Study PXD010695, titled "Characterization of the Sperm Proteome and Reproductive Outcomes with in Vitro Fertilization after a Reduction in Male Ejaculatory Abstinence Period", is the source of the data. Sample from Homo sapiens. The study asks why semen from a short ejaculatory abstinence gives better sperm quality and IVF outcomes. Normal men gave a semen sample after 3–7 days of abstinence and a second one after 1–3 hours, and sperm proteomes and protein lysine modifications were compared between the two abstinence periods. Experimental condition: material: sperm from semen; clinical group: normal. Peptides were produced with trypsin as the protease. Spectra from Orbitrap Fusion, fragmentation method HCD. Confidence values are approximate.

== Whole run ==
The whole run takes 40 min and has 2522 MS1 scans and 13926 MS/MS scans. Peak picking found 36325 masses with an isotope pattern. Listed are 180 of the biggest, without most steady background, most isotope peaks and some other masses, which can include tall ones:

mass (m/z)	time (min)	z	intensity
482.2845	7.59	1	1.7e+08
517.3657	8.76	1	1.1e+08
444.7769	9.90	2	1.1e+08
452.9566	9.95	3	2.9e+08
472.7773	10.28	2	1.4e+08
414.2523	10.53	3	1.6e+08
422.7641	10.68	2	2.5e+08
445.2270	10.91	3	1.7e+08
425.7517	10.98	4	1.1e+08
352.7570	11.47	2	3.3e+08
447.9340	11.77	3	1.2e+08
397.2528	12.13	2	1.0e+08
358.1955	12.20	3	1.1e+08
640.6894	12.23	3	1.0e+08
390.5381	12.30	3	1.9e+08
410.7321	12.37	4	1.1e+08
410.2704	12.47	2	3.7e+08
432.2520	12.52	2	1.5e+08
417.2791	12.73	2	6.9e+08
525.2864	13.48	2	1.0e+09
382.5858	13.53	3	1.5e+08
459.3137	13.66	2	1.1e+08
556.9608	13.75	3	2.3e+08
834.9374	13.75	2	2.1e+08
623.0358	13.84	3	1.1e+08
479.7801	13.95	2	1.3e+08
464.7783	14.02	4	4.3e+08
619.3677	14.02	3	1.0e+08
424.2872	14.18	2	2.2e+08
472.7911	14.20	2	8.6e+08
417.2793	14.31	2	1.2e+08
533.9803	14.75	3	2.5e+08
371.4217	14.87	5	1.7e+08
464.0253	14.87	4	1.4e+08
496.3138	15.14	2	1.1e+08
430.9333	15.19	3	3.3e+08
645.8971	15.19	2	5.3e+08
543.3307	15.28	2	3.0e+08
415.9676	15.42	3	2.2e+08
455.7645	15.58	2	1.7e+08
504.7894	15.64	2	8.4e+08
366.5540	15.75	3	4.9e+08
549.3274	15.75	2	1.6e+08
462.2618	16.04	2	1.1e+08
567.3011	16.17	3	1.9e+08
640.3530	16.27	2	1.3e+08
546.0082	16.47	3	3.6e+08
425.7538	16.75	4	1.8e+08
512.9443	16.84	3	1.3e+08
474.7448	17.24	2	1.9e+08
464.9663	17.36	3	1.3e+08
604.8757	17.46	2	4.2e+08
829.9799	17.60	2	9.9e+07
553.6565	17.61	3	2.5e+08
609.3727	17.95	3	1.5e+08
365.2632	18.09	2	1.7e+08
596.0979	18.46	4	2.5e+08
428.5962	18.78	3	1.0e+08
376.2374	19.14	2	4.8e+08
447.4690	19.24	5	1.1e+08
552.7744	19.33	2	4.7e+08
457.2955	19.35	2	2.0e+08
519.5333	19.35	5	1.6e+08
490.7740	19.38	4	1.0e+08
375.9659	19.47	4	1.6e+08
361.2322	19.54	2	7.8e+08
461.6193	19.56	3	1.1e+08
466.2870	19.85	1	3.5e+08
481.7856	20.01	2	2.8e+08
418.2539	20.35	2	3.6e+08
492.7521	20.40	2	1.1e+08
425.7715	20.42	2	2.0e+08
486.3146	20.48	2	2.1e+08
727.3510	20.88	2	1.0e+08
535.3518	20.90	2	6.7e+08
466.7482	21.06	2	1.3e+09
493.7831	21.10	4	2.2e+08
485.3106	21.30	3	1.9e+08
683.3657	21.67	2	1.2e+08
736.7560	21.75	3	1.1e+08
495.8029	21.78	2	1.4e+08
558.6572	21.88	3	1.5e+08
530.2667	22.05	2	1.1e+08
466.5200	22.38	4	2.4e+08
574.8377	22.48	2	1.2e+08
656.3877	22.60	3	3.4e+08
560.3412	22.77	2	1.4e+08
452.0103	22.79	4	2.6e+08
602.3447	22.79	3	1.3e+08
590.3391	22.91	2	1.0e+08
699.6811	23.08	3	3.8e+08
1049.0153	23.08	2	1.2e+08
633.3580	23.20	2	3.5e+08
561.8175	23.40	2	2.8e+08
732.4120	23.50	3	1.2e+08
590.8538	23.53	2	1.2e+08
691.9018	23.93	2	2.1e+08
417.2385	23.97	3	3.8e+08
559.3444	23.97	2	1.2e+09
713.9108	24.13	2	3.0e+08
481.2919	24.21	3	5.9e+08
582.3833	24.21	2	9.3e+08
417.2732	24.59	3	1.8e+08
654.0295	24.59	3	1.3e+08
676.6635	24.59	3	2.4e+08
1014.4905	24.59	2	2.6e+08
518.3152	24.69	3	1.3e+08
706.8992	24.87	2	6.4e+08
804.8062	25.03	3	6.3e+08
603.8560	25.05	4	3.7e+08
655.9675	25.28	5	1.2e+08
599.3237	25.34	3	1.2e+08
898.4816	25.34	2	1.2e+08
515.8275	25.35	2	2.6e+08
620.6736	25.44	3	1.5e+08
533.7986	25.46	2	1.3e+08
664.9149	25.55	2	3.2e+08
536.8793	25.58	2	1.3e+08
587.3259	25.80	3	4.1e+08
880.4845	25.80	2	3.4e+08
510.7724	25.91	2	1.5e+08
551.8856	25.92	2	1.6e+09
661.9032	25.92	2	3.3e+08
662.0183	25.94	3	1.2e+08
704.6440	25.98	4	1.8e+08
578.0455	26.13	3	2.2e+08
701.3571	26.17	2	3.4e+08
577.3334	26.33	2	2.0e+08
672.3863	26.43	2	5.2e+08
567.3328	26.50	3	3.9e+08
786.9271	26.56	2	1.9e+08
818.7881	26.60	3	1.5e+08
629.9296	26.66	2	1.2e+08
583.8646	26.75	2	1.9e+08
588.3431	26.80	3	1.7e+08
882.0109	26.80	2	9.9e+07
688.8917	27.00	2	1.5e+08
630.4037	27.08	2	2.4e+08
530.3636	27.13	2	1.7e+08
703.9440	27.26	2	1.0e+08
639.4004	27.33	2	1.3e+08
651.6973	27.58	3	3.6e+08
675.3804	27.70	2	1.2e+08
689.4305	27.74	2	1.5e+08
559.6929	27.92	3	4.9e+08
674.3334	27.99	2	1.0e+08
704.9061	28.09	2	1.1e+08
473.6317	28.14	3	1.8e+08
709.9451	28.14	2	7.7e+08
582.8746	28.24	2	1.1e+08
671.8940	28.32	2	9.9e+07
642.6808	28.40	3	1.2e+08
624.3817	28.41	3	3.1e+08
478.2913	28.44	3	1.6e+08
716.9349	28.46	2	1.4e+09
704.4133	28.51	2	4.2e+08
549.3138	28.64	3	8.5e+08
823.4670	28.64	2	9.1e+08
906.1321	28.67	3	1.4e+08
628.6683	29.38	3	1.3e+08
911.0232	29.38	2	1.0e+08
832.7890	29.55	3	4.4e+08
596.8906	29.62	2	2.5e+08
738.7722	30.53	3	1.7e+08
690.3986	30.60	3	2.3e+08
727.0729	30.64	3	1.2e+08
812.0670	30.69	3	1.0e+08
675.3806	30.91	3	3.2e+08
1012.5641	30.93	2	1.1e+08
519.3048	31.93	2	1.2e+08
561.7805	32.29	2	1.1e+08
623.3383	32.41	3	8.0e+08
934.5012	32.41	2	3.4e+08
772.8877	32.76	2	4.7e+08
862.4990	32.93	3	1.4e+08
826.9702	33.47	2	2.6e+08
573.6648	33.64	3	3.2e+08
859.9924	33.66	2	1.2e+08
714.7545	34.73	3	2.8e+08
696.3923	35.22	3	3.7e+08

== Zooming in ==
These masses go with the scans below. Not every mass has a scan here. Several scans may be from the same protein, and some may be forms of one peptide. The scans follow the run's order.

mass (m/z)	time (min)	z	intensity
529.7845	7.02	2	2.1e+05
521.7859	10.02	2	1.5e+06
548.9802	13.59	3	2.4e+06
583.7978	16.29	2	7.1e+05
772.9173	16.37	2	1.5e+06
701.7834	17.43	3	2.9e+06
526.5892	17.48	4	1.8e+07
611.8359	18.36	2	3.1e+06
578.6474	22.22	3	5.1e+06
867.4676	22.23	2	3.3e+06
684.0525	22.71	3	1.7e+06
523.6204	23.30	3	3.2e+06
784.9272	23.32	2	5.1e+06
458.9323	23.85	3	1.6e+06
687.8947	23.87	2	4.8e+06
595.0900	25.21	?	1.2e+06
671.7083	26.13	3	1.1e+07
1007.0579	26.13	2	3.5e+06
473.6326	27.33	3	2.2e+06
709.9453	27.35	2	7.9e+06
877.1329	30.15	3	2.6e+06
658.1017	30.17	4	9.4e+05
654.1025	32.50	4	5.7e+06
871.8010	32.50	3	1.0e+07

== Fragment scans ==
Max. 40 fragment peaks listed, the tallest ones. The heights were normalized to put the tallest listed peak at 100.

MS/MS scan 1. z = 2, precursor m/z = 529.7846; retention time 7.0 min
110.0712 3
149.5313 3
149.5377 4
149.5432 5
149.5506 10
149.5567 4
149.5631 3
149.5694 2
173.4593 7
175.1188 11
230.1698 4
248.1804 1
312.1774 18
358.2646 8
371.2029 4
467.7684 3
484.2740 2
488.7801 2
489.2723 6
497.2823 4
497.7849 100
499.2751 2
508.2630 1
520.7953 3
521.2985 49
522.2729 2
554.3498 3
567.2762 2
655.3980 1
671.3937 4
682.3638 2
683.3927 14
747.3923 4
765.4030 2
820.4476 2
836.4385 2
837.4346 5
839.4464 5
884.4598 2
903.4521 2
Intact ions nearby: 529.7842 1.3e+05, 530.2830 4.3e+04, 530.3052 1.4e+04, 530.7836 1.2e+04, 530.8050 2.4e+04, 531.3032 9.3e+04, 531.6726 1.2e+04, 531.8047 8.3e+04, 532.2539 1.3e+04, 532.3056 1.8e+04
Proposed peptide: (+229.16)-M(+15.99)VAAEHR 80% / (+229.16)-M(+15.99)AAVEHR 10%
From: Nuclear pore complex-interacting protein family member B6 (NPIPB6, E9PJ23), if the peptide is right
Fragment ions, assuming the first: Imm-H 110.0712, y1+ 175.1188, cleaved tag 230.1698, y2+ 312.1774, parent-CH4SO++ 497.7849, b4-CH4SO+ 554.3498, y6+ 682.3638, b5-CH4SO+ 683.3927, b5+ 747.3923, b6-CH4SO+ 820.4476, b6+ 884.4598

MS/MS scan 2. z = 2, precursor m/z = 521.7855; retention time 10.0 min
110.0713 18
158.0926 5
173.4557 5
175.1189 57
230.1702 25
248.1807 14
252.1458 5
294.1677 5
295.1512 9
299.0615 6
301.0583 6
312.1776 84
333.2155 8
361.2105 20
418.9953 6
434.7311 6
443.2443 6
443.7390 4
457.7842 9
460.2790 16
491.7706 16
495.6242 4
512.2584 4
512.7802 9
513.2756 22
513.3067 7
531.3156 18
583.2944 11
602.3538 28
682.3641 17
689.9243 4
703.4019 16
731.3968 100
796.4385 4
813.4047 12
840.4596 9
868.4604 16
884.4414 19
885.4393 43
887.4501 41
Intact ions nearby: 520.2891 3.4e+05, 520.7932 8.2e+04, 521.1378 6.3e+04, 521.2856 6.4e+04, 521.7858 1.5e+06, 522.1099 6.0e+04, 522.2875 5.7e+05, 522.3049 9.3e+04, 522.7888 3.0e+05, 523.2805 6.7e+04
Proposed peptide: (+229.16)-MVAAEHR 99%
From: Nuclear pore complex-interacting protein family member B6 (NPIPB6, E9PJ23)
Fragment ions: Imm-H 110.0713, y1-NH3+ 158.0926, y1+ 175.1189, cleaved tag 230.1702, y2-H2O+ 294.1677, y2-NH3+ 295.1512, y2+ 312.1776, a1+ 333.2155, b1+ 361.2105, b6++ 434.7311, b2+ 460.2790, y4+ 512.2584, parent-H2O++ 512.7802, parent-NH3++ 513.2756, b3-H2O+ 513.3067, b3+ 531.3156, y5+ 583.2944, b4+ 602.3538, y6+ 682.3641, a5+ 703.4019, b5+ 731.3968, a6+ 840.4596, b6+ 868.4604

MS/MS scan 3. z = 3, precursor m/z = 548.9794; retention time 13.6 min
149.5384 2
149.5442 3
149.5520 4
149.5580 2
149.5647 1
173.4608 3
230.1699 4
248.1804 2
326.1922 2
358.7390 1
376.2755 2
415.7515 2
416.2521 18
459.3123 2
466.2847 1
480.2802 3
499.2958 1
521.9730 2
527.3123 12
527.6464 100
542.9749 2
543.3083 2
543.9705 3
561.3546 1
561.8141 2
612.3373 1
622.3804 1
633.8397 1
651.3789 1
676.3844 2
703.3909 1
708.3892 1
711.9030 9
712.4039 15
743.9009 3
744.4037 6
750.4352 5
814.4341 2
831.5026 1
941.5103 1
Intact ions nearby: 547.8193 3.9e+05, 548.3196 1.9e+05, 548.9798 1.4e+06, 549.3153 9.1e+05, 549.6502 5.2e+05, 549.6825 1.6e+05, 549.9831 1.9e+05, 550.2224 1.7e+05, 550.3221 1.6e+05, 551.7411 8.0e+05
Proposed peptide: (+229.16)-K(+229.16)EDQYM(+15.99)K(+229.16) 90%
From: Biliverdin reductase A (BLVRA, P53004)
Fragment ions: cleaved tag 230.1699, b2++ 358.7390, y1+ 376.2755, b3++ 416.2521, y2-CH4SO+ 459.3123, b4++ 480.2802, parent-CH4SO+++ 527.6464, parent-H2O+++ 542.9749, parent-NH3+++ 543.3083, b5++ 561.8141, y3-CH4SO+ 622.3804, y4-CH4SO+ 750.4352, y4+ 814.4341, b3+ 831.5026

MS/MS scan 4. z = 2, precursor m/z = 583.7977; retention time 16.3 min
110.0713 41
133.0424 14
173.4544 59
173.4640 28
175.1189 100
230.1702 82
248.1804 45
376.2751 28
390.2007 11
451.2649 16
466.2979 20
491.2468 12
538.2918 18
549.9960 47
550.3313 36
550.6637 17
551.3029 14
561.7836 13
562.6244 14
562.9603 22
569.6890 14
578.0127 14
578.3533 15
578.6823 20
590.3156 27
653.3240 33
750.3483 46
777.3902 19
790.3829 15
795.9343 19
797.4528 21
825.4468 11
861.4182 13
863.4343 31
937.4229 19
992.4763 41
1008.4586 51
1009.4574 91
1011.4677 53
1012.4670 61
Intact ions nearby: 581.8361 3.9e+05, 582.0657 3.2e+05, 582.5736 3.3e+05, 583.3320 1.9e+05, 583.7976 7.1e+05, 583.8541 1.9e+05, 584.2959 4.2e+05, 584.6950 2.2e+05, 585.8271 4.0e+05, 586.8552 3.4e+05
Proposed peptide: (+229.16)-C(+57.02)TVC(+57.02)LER 99%
From: BRCA1-associated protein (BRAP, Q7Z569)
Fragment ions: Imm-C(cam) 133.0424, y1+ 175.1189, cleaved tag 230.1702, b1+ 390.2007, b2+ 491.2468, b3+ 590.3156, b4+ 750.3483, y6+ 777.3902, b5+ 863.4343, b6+ 992.4763

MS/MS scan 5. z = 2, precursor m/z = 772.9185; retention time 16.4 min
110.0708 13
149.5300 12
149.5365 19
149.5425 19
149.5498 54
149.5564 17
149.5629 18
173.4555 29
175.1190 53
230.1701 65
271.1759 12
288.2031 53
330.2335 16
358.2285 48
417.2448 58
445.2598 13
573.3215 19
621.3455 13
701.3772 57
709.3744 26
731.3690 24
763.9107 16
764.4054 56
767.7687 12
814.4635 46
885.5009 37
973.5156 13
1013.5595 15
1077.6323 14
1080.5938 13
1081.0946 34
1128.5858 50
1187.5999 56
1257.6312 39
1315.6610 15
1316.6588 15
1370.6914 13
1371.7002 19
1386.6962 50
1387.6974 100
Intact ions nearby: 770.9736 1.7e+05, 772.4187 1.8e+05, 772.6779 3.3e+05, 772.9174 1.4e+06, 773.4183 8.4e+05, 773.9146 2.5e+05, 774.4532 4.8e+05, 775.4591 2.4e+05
Proposed peptide: (+229.16)-QSQQIAQDELR 99%
From: Vacuolar protein sorting-associated protein 11 homolog (VPS11, Q9H270)
Fragment ions: y1+ 175.1190, cleaved tag 230.1701, y2-NH3+ 271.1759, y2+ 288.2031, a1+ 330.2335, b1+ 358.2285, y3+ 417.2448, b2+ 445.2598, b3+ 573.3215, b4+ 701.3772, y6+ 731.3690, parent-H2O++ 763.9107, parent-NH3++ 764.4054, b5+ 814.4635, b6+ 885.5009, b7+ 1013.5595, b8+ 1128.5858, y10+ 1187.5999, b9+ 1257.6312

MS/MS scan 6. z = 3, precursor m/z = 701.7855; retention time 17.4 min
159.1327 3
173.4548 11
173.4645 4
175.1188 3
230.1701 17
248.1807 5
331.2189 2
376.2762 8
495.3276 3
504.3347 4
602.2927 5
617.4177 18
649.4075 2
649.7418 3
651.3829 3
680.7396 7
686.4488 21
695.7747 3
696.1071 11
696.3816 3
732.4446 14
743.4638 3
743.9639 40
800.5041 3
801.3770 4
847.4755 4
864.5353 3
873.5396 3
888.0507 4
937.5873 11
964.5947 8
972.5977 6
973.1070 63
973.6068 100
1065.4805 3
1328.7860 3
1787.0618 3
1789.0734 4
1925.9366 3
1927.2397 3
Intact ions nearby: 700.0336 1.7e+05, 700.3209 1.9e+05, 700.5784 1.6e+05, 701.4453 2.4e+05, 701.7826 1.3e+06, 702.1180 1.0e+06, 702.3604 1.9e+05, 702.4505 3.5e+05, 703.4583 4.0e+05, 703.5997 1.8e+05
Proposed peptide: (+229.16)-VK(+229.16)VNK(+229.16)DDIQK(+229.16) 99%
From: Myosin-9 (MYH9, P35579)
Fragment ions: cleaved tag 230.1701, y1+ 376.2762, y2+ 504.3347, y3+ 617.4177, y7-NH3++ 651.3829, b6++ 686.4488, parent-H2O+++ 695.7747, parent-NH3+++ 696.1071, y4+ 732.4446, b7++ 743.9639, b8++ 800.5041, y5+ 847.4755, b9++ 864.5353, y9++ 888.0507

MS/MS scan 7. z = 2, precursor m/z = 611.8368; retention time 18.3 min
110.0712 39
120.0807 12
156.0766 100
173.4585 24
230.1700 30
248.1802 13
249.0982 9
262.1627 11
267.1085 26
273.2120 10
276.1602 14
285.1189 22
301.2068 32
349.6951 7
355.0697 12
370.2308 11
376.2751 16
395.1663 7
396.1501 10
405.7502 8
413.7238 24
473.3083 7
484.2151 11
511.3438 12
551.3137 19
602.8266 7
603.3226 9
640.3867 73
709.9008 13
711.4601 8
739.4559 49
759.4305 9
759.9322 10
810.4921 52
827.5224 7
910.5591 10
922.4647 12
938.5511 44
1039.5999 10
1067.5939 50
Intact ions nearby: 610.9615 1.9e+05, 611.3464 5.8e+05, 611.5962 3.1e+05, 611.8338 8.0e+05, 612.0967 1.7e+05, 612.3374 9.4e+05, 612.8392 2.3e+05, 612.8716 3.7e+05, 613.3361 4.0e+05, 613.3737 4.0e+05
Proposed peptide: (+229.16)-APLEVAQEH 99%
From: Pyridoxal phosphate homeostasis protein (PLPBP, O94903)
Fragment ions: Imm-H 110.0712, y1+ 156.0766, cleaved tag 230.1700, y2-H2O+ 267.1085, a1+ 273.2120, y2+ 285.1189, b1+ 301.2068, y3-H2O+ 395.1663, y3-NH3+ 396.1501, y4+ 484.2151, b3+ 511.3438, parent-H2O++ 602.8266, parent-NH3++ 603.3226, b4+ 640.3867, a5+ 711.4601, b5+ 739.4559, b6+ 810.4921, a7+ 910.5591, y8+ 922.4647, b7+ 938.5511, a8+ 1039.5999, b8+ 1067.5939

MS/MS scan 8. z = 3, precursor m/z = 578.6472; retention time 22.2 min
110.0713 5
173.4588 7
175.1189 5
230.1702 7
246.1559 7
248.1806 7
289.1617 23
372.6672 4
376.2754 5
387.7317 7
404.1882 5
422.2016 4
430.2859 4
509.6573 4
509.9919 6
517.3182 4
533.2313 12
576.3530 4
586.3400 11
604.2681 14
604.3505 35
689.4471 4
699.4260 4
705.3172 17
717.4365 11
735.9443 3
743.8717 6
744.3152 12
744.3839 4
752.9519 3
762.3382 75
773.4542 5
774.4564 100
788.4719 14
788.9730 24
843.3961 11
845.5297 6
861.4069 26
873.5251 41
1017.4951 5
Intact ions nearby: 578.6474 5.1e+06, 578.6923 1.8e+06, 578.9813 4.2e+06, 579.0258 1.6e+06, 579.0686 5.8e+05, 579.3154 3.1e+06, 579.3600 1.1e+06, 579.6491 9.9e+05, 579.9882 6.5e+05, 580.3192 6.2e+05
Proposed peptide: (+229.16)-SISSIGVVGTAEDNR 99%
From: D-dopachrome decarboxylase (DDT, P30046) (or a close relative)
Fragment ions: y1+ 175.1189, cleaved tag 230.1702, y2+ 289.1617, y7-H2O++ 372.6672, y3+ 404.1882, y8-H2O++ 422.2016, b2+ 430.2859, b3+ 517.3182, y4+ 533.2313, a4+ 576.3530, b4-H2O+ 586.3400, y5+ 604.2681, b4+ 604.3505, b5-H2O+ 699.4260, y6+ 705.3172, b5+ 717.4365, y7+ 762.3382, b6+ 774.4564, y8-H2O+ 843.3961, a7+ 845.5297, y8+ 861.4069, b7+ 873.5251, y10+ 1017.4951

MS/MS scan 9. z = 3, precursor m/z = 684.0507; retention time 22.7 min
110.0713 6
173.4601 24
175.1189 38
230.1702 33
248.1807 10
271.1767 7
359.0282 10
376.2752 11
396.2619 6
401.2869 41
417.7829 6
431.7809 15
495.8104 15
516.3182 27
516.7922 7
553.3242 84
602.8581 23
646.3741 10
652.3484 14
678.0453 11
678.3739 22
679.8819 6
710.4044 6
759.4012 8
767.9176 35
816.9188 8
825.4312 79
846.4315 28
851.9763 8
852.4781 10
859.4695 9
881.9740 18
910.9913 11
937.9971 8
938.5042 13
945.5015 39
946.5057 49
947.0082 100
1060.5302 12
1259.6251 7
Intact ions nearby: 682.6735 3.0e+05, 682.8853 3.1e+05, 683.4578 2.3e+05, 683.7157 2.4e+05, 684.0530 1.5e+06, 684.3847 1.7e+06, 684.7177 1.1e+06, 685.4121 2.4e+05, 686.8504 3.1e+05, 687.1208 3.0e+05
Proposed peptide: (+229.16)-GK(+229.16)FAQDVSQDDLIR 99%
From: Vacuolar-sorting protein SNF8 (SNF8, Q96H20)
Fragment ions: y1+ 175.1189, cleaved tag 230.1702, y2-NH3+ 271.1767, b3++ 396.2619, y3+ 401.2869, b4++ 431.7809, b5++ 495.8104, y4+ 516.3182, b6++ 553.3242, b7++ 602.8581, b8++ 646.3741, parent-H2O+++ 678.0453, parent-NH3+++ 678.3739, b9++ 710.4044, y6+ 759.4012, b10++ 767.9176, b11-NH3++ 816.9188, b11++ 825.4312, y7+ 846.4315, b12++ 881.9740, y8+ 945.5015, y9+ 1060.5302, y11+ 1259.6251

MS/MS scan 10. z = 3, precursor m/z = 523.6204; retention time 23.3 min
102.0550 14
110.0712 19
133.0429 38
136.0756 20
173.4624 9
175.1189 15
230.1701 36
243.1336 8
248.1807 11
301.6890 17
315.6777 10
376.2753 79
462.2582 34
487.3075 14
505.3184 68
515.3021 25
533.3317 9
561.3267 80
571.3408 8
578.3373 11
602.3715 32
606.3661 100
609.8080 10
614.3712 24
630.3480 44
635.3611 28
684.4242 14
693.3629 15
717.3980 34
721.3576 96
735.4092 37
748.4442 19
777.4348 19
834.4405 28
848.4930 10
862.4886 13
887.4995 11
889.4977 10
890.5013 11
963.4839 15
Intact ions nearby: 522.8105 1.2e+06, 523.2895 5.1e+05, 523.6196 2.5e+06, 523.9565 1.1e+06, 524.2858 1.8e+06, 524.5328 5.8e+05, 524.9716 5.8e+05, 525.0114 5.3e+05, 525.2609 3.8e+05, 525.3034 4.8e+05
Proposed peptide: (+229.16)-MTVC(+57.02)LETEK(+229.16) 99%
From: Biliverdin reductase A (BLVRA, P53004)
Fragment ions: Imm-E 102.0550, Imm-C(cam) 133.0429, cleaved tag 230.1701, int. LE 243.1336, y1+ 376.2753, b2+ 462.2582, y2-H2O+ 487.3075, y2+ 505.3184, a3+ 533.3317, b3+ 561.3267, y3+ 606.3661, a4+ 693.3629, y4-H2O+ 717.3980, b4+ 721.3576, y4+ 735.4092, b5+ 834.4405, y5+ 848.4930, b6+ 963.4839

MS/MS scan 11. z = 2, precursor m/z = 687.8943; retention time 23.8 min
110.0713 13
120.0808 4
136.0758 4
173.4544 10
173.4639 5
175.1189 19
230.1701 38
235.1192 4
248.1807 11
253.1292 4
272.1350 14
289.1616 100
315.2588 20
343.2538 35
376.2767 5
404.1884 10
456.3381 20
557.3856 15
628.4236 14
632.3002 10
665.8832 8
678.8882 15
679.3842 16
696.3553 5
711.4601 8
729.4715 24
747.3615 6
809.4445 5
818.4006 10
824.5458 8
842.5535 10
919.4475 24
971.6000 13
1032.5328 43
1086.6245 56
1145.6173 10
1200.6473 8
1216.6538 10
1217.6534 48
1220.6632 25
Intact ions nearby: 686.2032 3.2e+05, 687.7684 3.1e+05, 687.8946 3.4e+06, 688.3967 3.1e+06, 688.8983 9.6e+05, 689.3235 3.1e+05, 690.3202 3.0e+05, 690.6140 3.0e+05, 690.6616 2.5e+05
Proposed peptide: (+229.16)-ILTATIEN(+0.98)NR 99%
From: Keratin, type I cytoskeletal 13 (KRT13, P13646) (or a close relative), a common contaminant
Fragment ions: y1+ 175.1189, cleaved tag 230.1701, y2-NH3+ 272.1350, y2+ 289.1616, a1+ 315.2588, b1+ 343.2538, y3+ 404.1884, b2+ 456.3381, b3+ 557.3856, b4+ 628.4236, parent-H2O++ 678.8882, parent-NH3++ 679.3842, b5-H2O+ 711.4601, b5+ 729.4715, y6+ 747.3615, y7+ 818.4006, b6-H2O+ 824.5458, b6+ 842.5535, y8+ 919.4475, b7+ 971.6000, y9+ 1032.5328, b8+ 1086.6245

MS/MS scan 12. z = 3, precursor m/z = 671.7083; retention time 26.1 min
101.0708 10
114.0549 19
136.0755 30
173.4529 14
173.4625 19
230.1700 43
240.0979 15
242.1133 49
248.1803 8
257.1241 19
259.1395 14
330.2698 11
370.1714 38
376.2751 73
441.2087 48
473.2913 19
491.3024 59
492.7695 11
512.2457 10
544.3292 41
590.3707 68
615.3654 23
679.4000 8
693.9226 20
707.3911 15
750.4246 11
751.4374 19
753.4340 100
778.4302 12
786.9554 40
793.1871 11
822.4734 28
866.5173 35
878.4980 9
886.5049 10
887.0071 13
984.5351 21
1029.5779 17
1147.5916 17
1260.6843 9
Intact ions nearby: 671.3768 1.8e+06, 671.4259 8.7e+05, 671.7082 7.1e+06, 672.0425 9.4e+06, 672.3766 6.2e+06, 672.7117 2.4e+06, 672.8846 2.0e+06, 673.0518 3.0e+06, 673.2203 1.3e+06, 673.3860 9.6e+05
Proposed peptide: (+42.01)-AQQAADK(+229.16)YLYVDK(+229.16) 99%
From: Myosin-9 (MYH9, P35579)
Fragment ions: Imm-Q 101.0708, b1+ 114.0549, Imm-Y 136.0755, cleaved tag 230.1700, b2+ 242.1133, int. QQ 257.1241, b3+ 370.1714, y1+ 376.2751, b4+ 441.2087, y2-H2O+ 473.2913, y2+ 491.3024, b7++ 492.7695, b5+ 512.2457, int. ADK(+229.16) 544.3292, y3+ 590.3707, int. AADK(+229.16) 615.3654, y7++ 693.9226, int. ADK(+229.16)Y 707.3911, y8++ 751.4374, y4+ 753.4340, y9++ 786.9554, y10++ 822.4734, y5+ 866.5173, y11++ 886.5049, y11++ iso1 887.0071, b7+ 984.5351, y6+ 1029.5779, b8+ 1147.5916, b9+ 1260.6843

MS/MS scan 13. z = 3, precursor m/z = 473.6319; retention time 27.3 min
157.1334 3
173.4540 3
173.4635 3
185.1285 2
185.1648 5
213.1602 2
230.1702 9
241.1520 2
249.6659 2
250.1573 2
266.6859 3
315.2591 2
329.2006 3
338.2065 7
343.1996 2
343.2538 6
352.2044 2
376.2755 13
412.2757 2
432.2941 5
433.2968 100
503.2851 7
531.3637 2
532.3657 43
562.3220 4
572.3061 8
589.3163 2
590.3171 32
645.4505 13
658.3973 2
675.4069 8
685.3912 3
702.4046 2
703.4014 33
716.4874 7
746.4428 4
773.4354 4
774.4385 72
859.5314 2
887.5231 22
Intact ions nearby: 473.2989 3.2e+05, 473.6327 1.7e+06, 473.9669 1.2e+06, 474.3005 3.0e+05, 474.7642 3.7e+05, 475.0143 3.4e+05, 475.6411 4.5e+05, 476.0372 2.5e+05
Proposed peptide: (+229.16)-IC(+57.02)SIALVGK(+229.16) 99%
From: CTP synthase 2 (CTPS2, Q9NRF8)
Fragment ions: int. IA-CO 157.1334, int. IA 185.1285, int. LV-CO 185.1648, int. LV 213.1602, cleaved tag 230.1702, y3++ 266.6859, a1+ 315.2591, b1+ 343.2538, y1+ 376.2755, y2+ 433.2968, b2+ 503.2851, y3+ 532.3657, a3+ 562.3220, b3-H2O+ 572.3061, b3+ 590.3171, y4+ 645.4505, a4+ 675.4069, b4-H2O+ 685.3912, b4+ 703.4014, y5+ 716.4874, a5+ 746.4428, b5+ 774.4385, a6+ 859.5314, b6+ 887.5231

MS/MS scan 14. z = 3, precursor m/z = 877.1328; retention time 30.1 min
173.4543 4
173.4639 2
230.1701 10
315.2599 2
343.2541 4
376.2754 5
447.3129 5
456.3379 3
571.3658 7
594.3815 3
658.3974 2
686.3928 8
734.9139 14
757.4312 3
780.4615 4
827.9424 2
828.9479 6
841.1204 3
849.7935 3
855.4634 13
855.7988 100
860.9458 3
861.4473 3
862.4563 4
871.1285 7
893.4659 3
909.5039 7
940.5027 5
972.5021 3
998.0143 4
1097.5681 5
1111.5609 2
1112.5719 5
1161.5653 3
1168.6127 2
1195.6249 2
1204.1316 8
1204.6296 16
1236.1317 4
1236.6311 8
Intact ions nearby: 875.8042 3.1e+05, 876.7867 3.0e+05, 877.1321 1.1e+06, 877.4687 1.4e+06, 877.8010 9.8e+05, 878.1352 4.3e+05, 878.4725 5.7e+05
Proposed peptide: (+229.16)-LLDDAM(+15.99)AADK(+229.16)SDEWFAK(+229.16) 99%
From: Isoform 2 of Glyoxalase domain-containing protein 4 (GLOD4, Q9HC38-2) (or a close relative)
Fragment ions: cleaved tag 230.1701, a1+ 315.2599, b1+ 343.2541, y1+ 376.2754, y2+ 447.3129, b2+ 456.3379, b3+ 571.3658, y3+ 594.3815, a4+ 658.3974, b4+ 686.3928, y8++ 734.9139, b5+ 757.4312, y4+ 780.4615, y10++ 827.9424, parent-CH4SO+++ 855.7988, b12++ 860.9458, b12++ iso1 861.4473, parent-H2O+++ 871.1285, y5+ 909.5039, y13-CH4SO++ 940.5027, y13++ 972.5021, b9-CH4SO+ 1097.5681, y7+ 1111.5609, b9+ 1161.5653

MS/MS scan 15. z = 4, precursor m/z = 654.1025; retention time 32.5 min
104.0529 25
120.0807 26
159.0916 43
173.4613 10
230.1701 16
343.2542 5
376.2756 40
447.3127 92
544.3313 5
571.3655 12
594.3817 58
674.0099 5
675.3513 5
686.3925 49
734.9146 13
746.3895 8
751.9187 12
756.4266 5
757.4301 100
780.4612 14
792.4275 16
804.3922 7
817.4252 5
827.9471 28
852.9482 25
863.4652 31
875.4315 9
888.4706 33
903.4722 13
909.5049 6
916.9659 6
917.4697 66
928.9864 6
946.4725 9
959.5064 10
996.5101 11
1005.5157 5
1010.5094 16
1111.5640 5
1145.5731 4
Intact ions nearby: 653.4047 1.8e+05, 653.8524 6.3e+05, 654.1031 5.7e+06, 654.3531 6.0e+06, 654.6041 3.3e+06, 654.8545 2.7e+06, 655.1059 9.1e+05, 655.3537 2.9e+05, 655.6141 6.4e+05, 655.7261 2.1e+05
Compared with scan 14, the neutral mass is about 16.00 Da lighter. Recurring here: scan 14's y1+, y2+, y3+, y4+, y5+, y7+, y8++ and y10++. Shifted by that mass, divided by the ion's charge: that scan's b9+ to 1145.5731, b12++ to 852.9482.
Proposed peptide: (+229.16)-LLDDAMAADK(+229.16)SDEWFAK(+229.16) 99%
From: Isoform 2 of Glyoxalase domain-containing protein 4 (GLOD4, Q9HC38-2) (or a close relative)
Fragment ions: Imm-M 104.0529, Imm-F 120.0807, Imm-W 159.0916, cleaved tag 230.1701, b1+ 343.2542, y1+ 376.2756, y2+ 447.3127, int. ADK(+229.16) 544.3313, b3+ 571.3655, y3+ 594.3817, int. DK(+229.16)SD 675.3513, b4+ 686.3925, y8++ 734.9146, b10++ 751.9187, b5+ 757.4301, y4+ 780.4612, y9++ 792.4275, y10++ 827.9471, b12++ 852.9482, y11++ 863.4652, b6+ 888.4706, y5+ 909.5049, b13++ 917.4697, y12++ 928.9864, b7+ 959.5064, b14++ 1010.5094, y7+ 1111.5640, b9+ 1145.5731

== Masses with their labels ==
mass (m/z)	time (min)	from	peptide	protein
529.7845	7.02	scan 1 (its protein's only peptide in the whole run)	(+229.16)-M(+15.99)VAAEHR (uncertain)	NPIPB6, if the peptide is right (rests on one peptide)
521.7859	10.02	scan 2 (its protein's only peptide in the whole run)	(+229.16)-MVAAEHR	NPIPB6 (rests on one peptide)
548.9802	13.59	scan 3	(+229.16)-K(+229.16)EDQYM(+15.99)K(+229.16)	BLVRA
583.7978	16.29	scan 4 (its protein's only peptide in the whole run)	(+229.16)-C(+57.02)TVC(+57.02)LER	BRAP (rests on one peptide)
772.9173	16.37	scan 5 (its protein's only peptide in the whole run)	(+229.16)-QSQQIAQDELR	VPS11 (rests on one peptide)
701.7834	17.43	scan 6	(+229.16)-VK(+229.16)VNK(+229.16)DDIQK(+229.16)	MYH9
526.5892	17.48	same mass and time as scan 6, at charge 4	(+229.16)-VK(+229.16)VNK(+229.16)DDIQK(+229.16)	MYH9
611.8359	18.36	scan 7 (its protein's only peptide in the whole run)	(+229.16)-APLEVAQEH	PLPBP (rests on one peptide)
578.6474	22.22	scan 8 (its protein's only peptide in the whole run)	(+229.16)-SISSIGVVGTAEDNR	DDT (or a close relative) (rests on one peptide)
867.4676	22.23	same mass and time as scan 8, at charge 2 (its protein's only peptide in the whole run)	(+229.16)-SISSIGVVGTAEDNR	DDT (or a close relative) (rests on one peptide)
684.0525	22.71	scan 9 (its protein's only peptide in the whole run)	(+229.16)-GK(+229.16)FAQDVSQDDLIR	SNF8 (rests on one peptide)
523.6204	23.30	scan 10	(+229.16)-MTVC(+57.02)LETEK(+229.16)	BLVRA
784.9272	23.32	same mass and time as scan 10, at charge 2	(+229.16)-MTVC(+57.02)LETEK(+229.16)	BLVRA
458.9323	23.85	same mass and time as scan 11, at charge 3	(+229.16)-ILTATIEN(+0.98)NR	KRT13 (or a close relative), a contaminant
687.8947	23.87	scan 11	(+229.16)-ILTATIEN(+0.98)NR	KRT13 (or a close relative), a contaminant
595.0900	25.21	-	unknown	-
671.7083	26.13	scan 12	(+42.01)-AQQAADK(+229.16)YLYVDK(+229.16)	MYH9
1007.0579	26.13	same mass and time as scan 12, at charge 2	(+42.01)-AQQAADK(+229.16)YLYVDK(+229.16)	MYH9
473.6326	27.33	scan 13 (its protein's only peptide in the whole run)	(+229.16)-IC(+57.02)SIALVGK(+229.16)	CTPS2 (rests on one peptide)
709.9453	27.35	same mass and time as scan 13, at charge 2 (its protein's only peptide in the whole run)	(+229.16)-IC(+57.02)SIALVGK(+229.16)	CTPS2 (rests on one peptide)
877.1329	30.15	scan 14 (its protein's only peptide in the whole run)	(+229.16)-LLDDAM(+15.99)AADK(+229.16)SDEWFAK(+229.16)	GLOD4 (or a close relative) (rests on one peptide)
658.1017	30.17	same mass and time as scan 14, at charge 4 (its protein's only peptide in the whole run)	(+229.16)-LLDDAM(+15.99)AADK(+229.16)SDEWFAK(+229.16)	GLOD4 (or a close relative) (rests on one peptide)
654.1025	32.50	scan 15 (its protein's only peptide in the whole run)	(+229.16)-LLDDAMAADK(+229.16)SDEWFAK(+229.16)	GLOD4 (or a close relative) (rests on one peptide)
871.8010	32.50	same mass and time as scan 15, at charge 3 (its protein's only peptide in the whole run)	(+229.16)-LLDDAMAADK(+229.16)SDEWFAK(+229.16)	GLOD4 (or a close relative) (rests on one peptide)

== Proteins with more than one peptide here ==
- Scans 3 and 10: 2 peptides of Biliverdin reductase A (BLVRA, P53004). These scans cover residues 194-209 of its 296 residues.
- Scans 6 and 12: 2 peptides of Myosin-9 (MYH9, P35579). These scans cover residues 2-14 and 65-74 of its 1960 residues.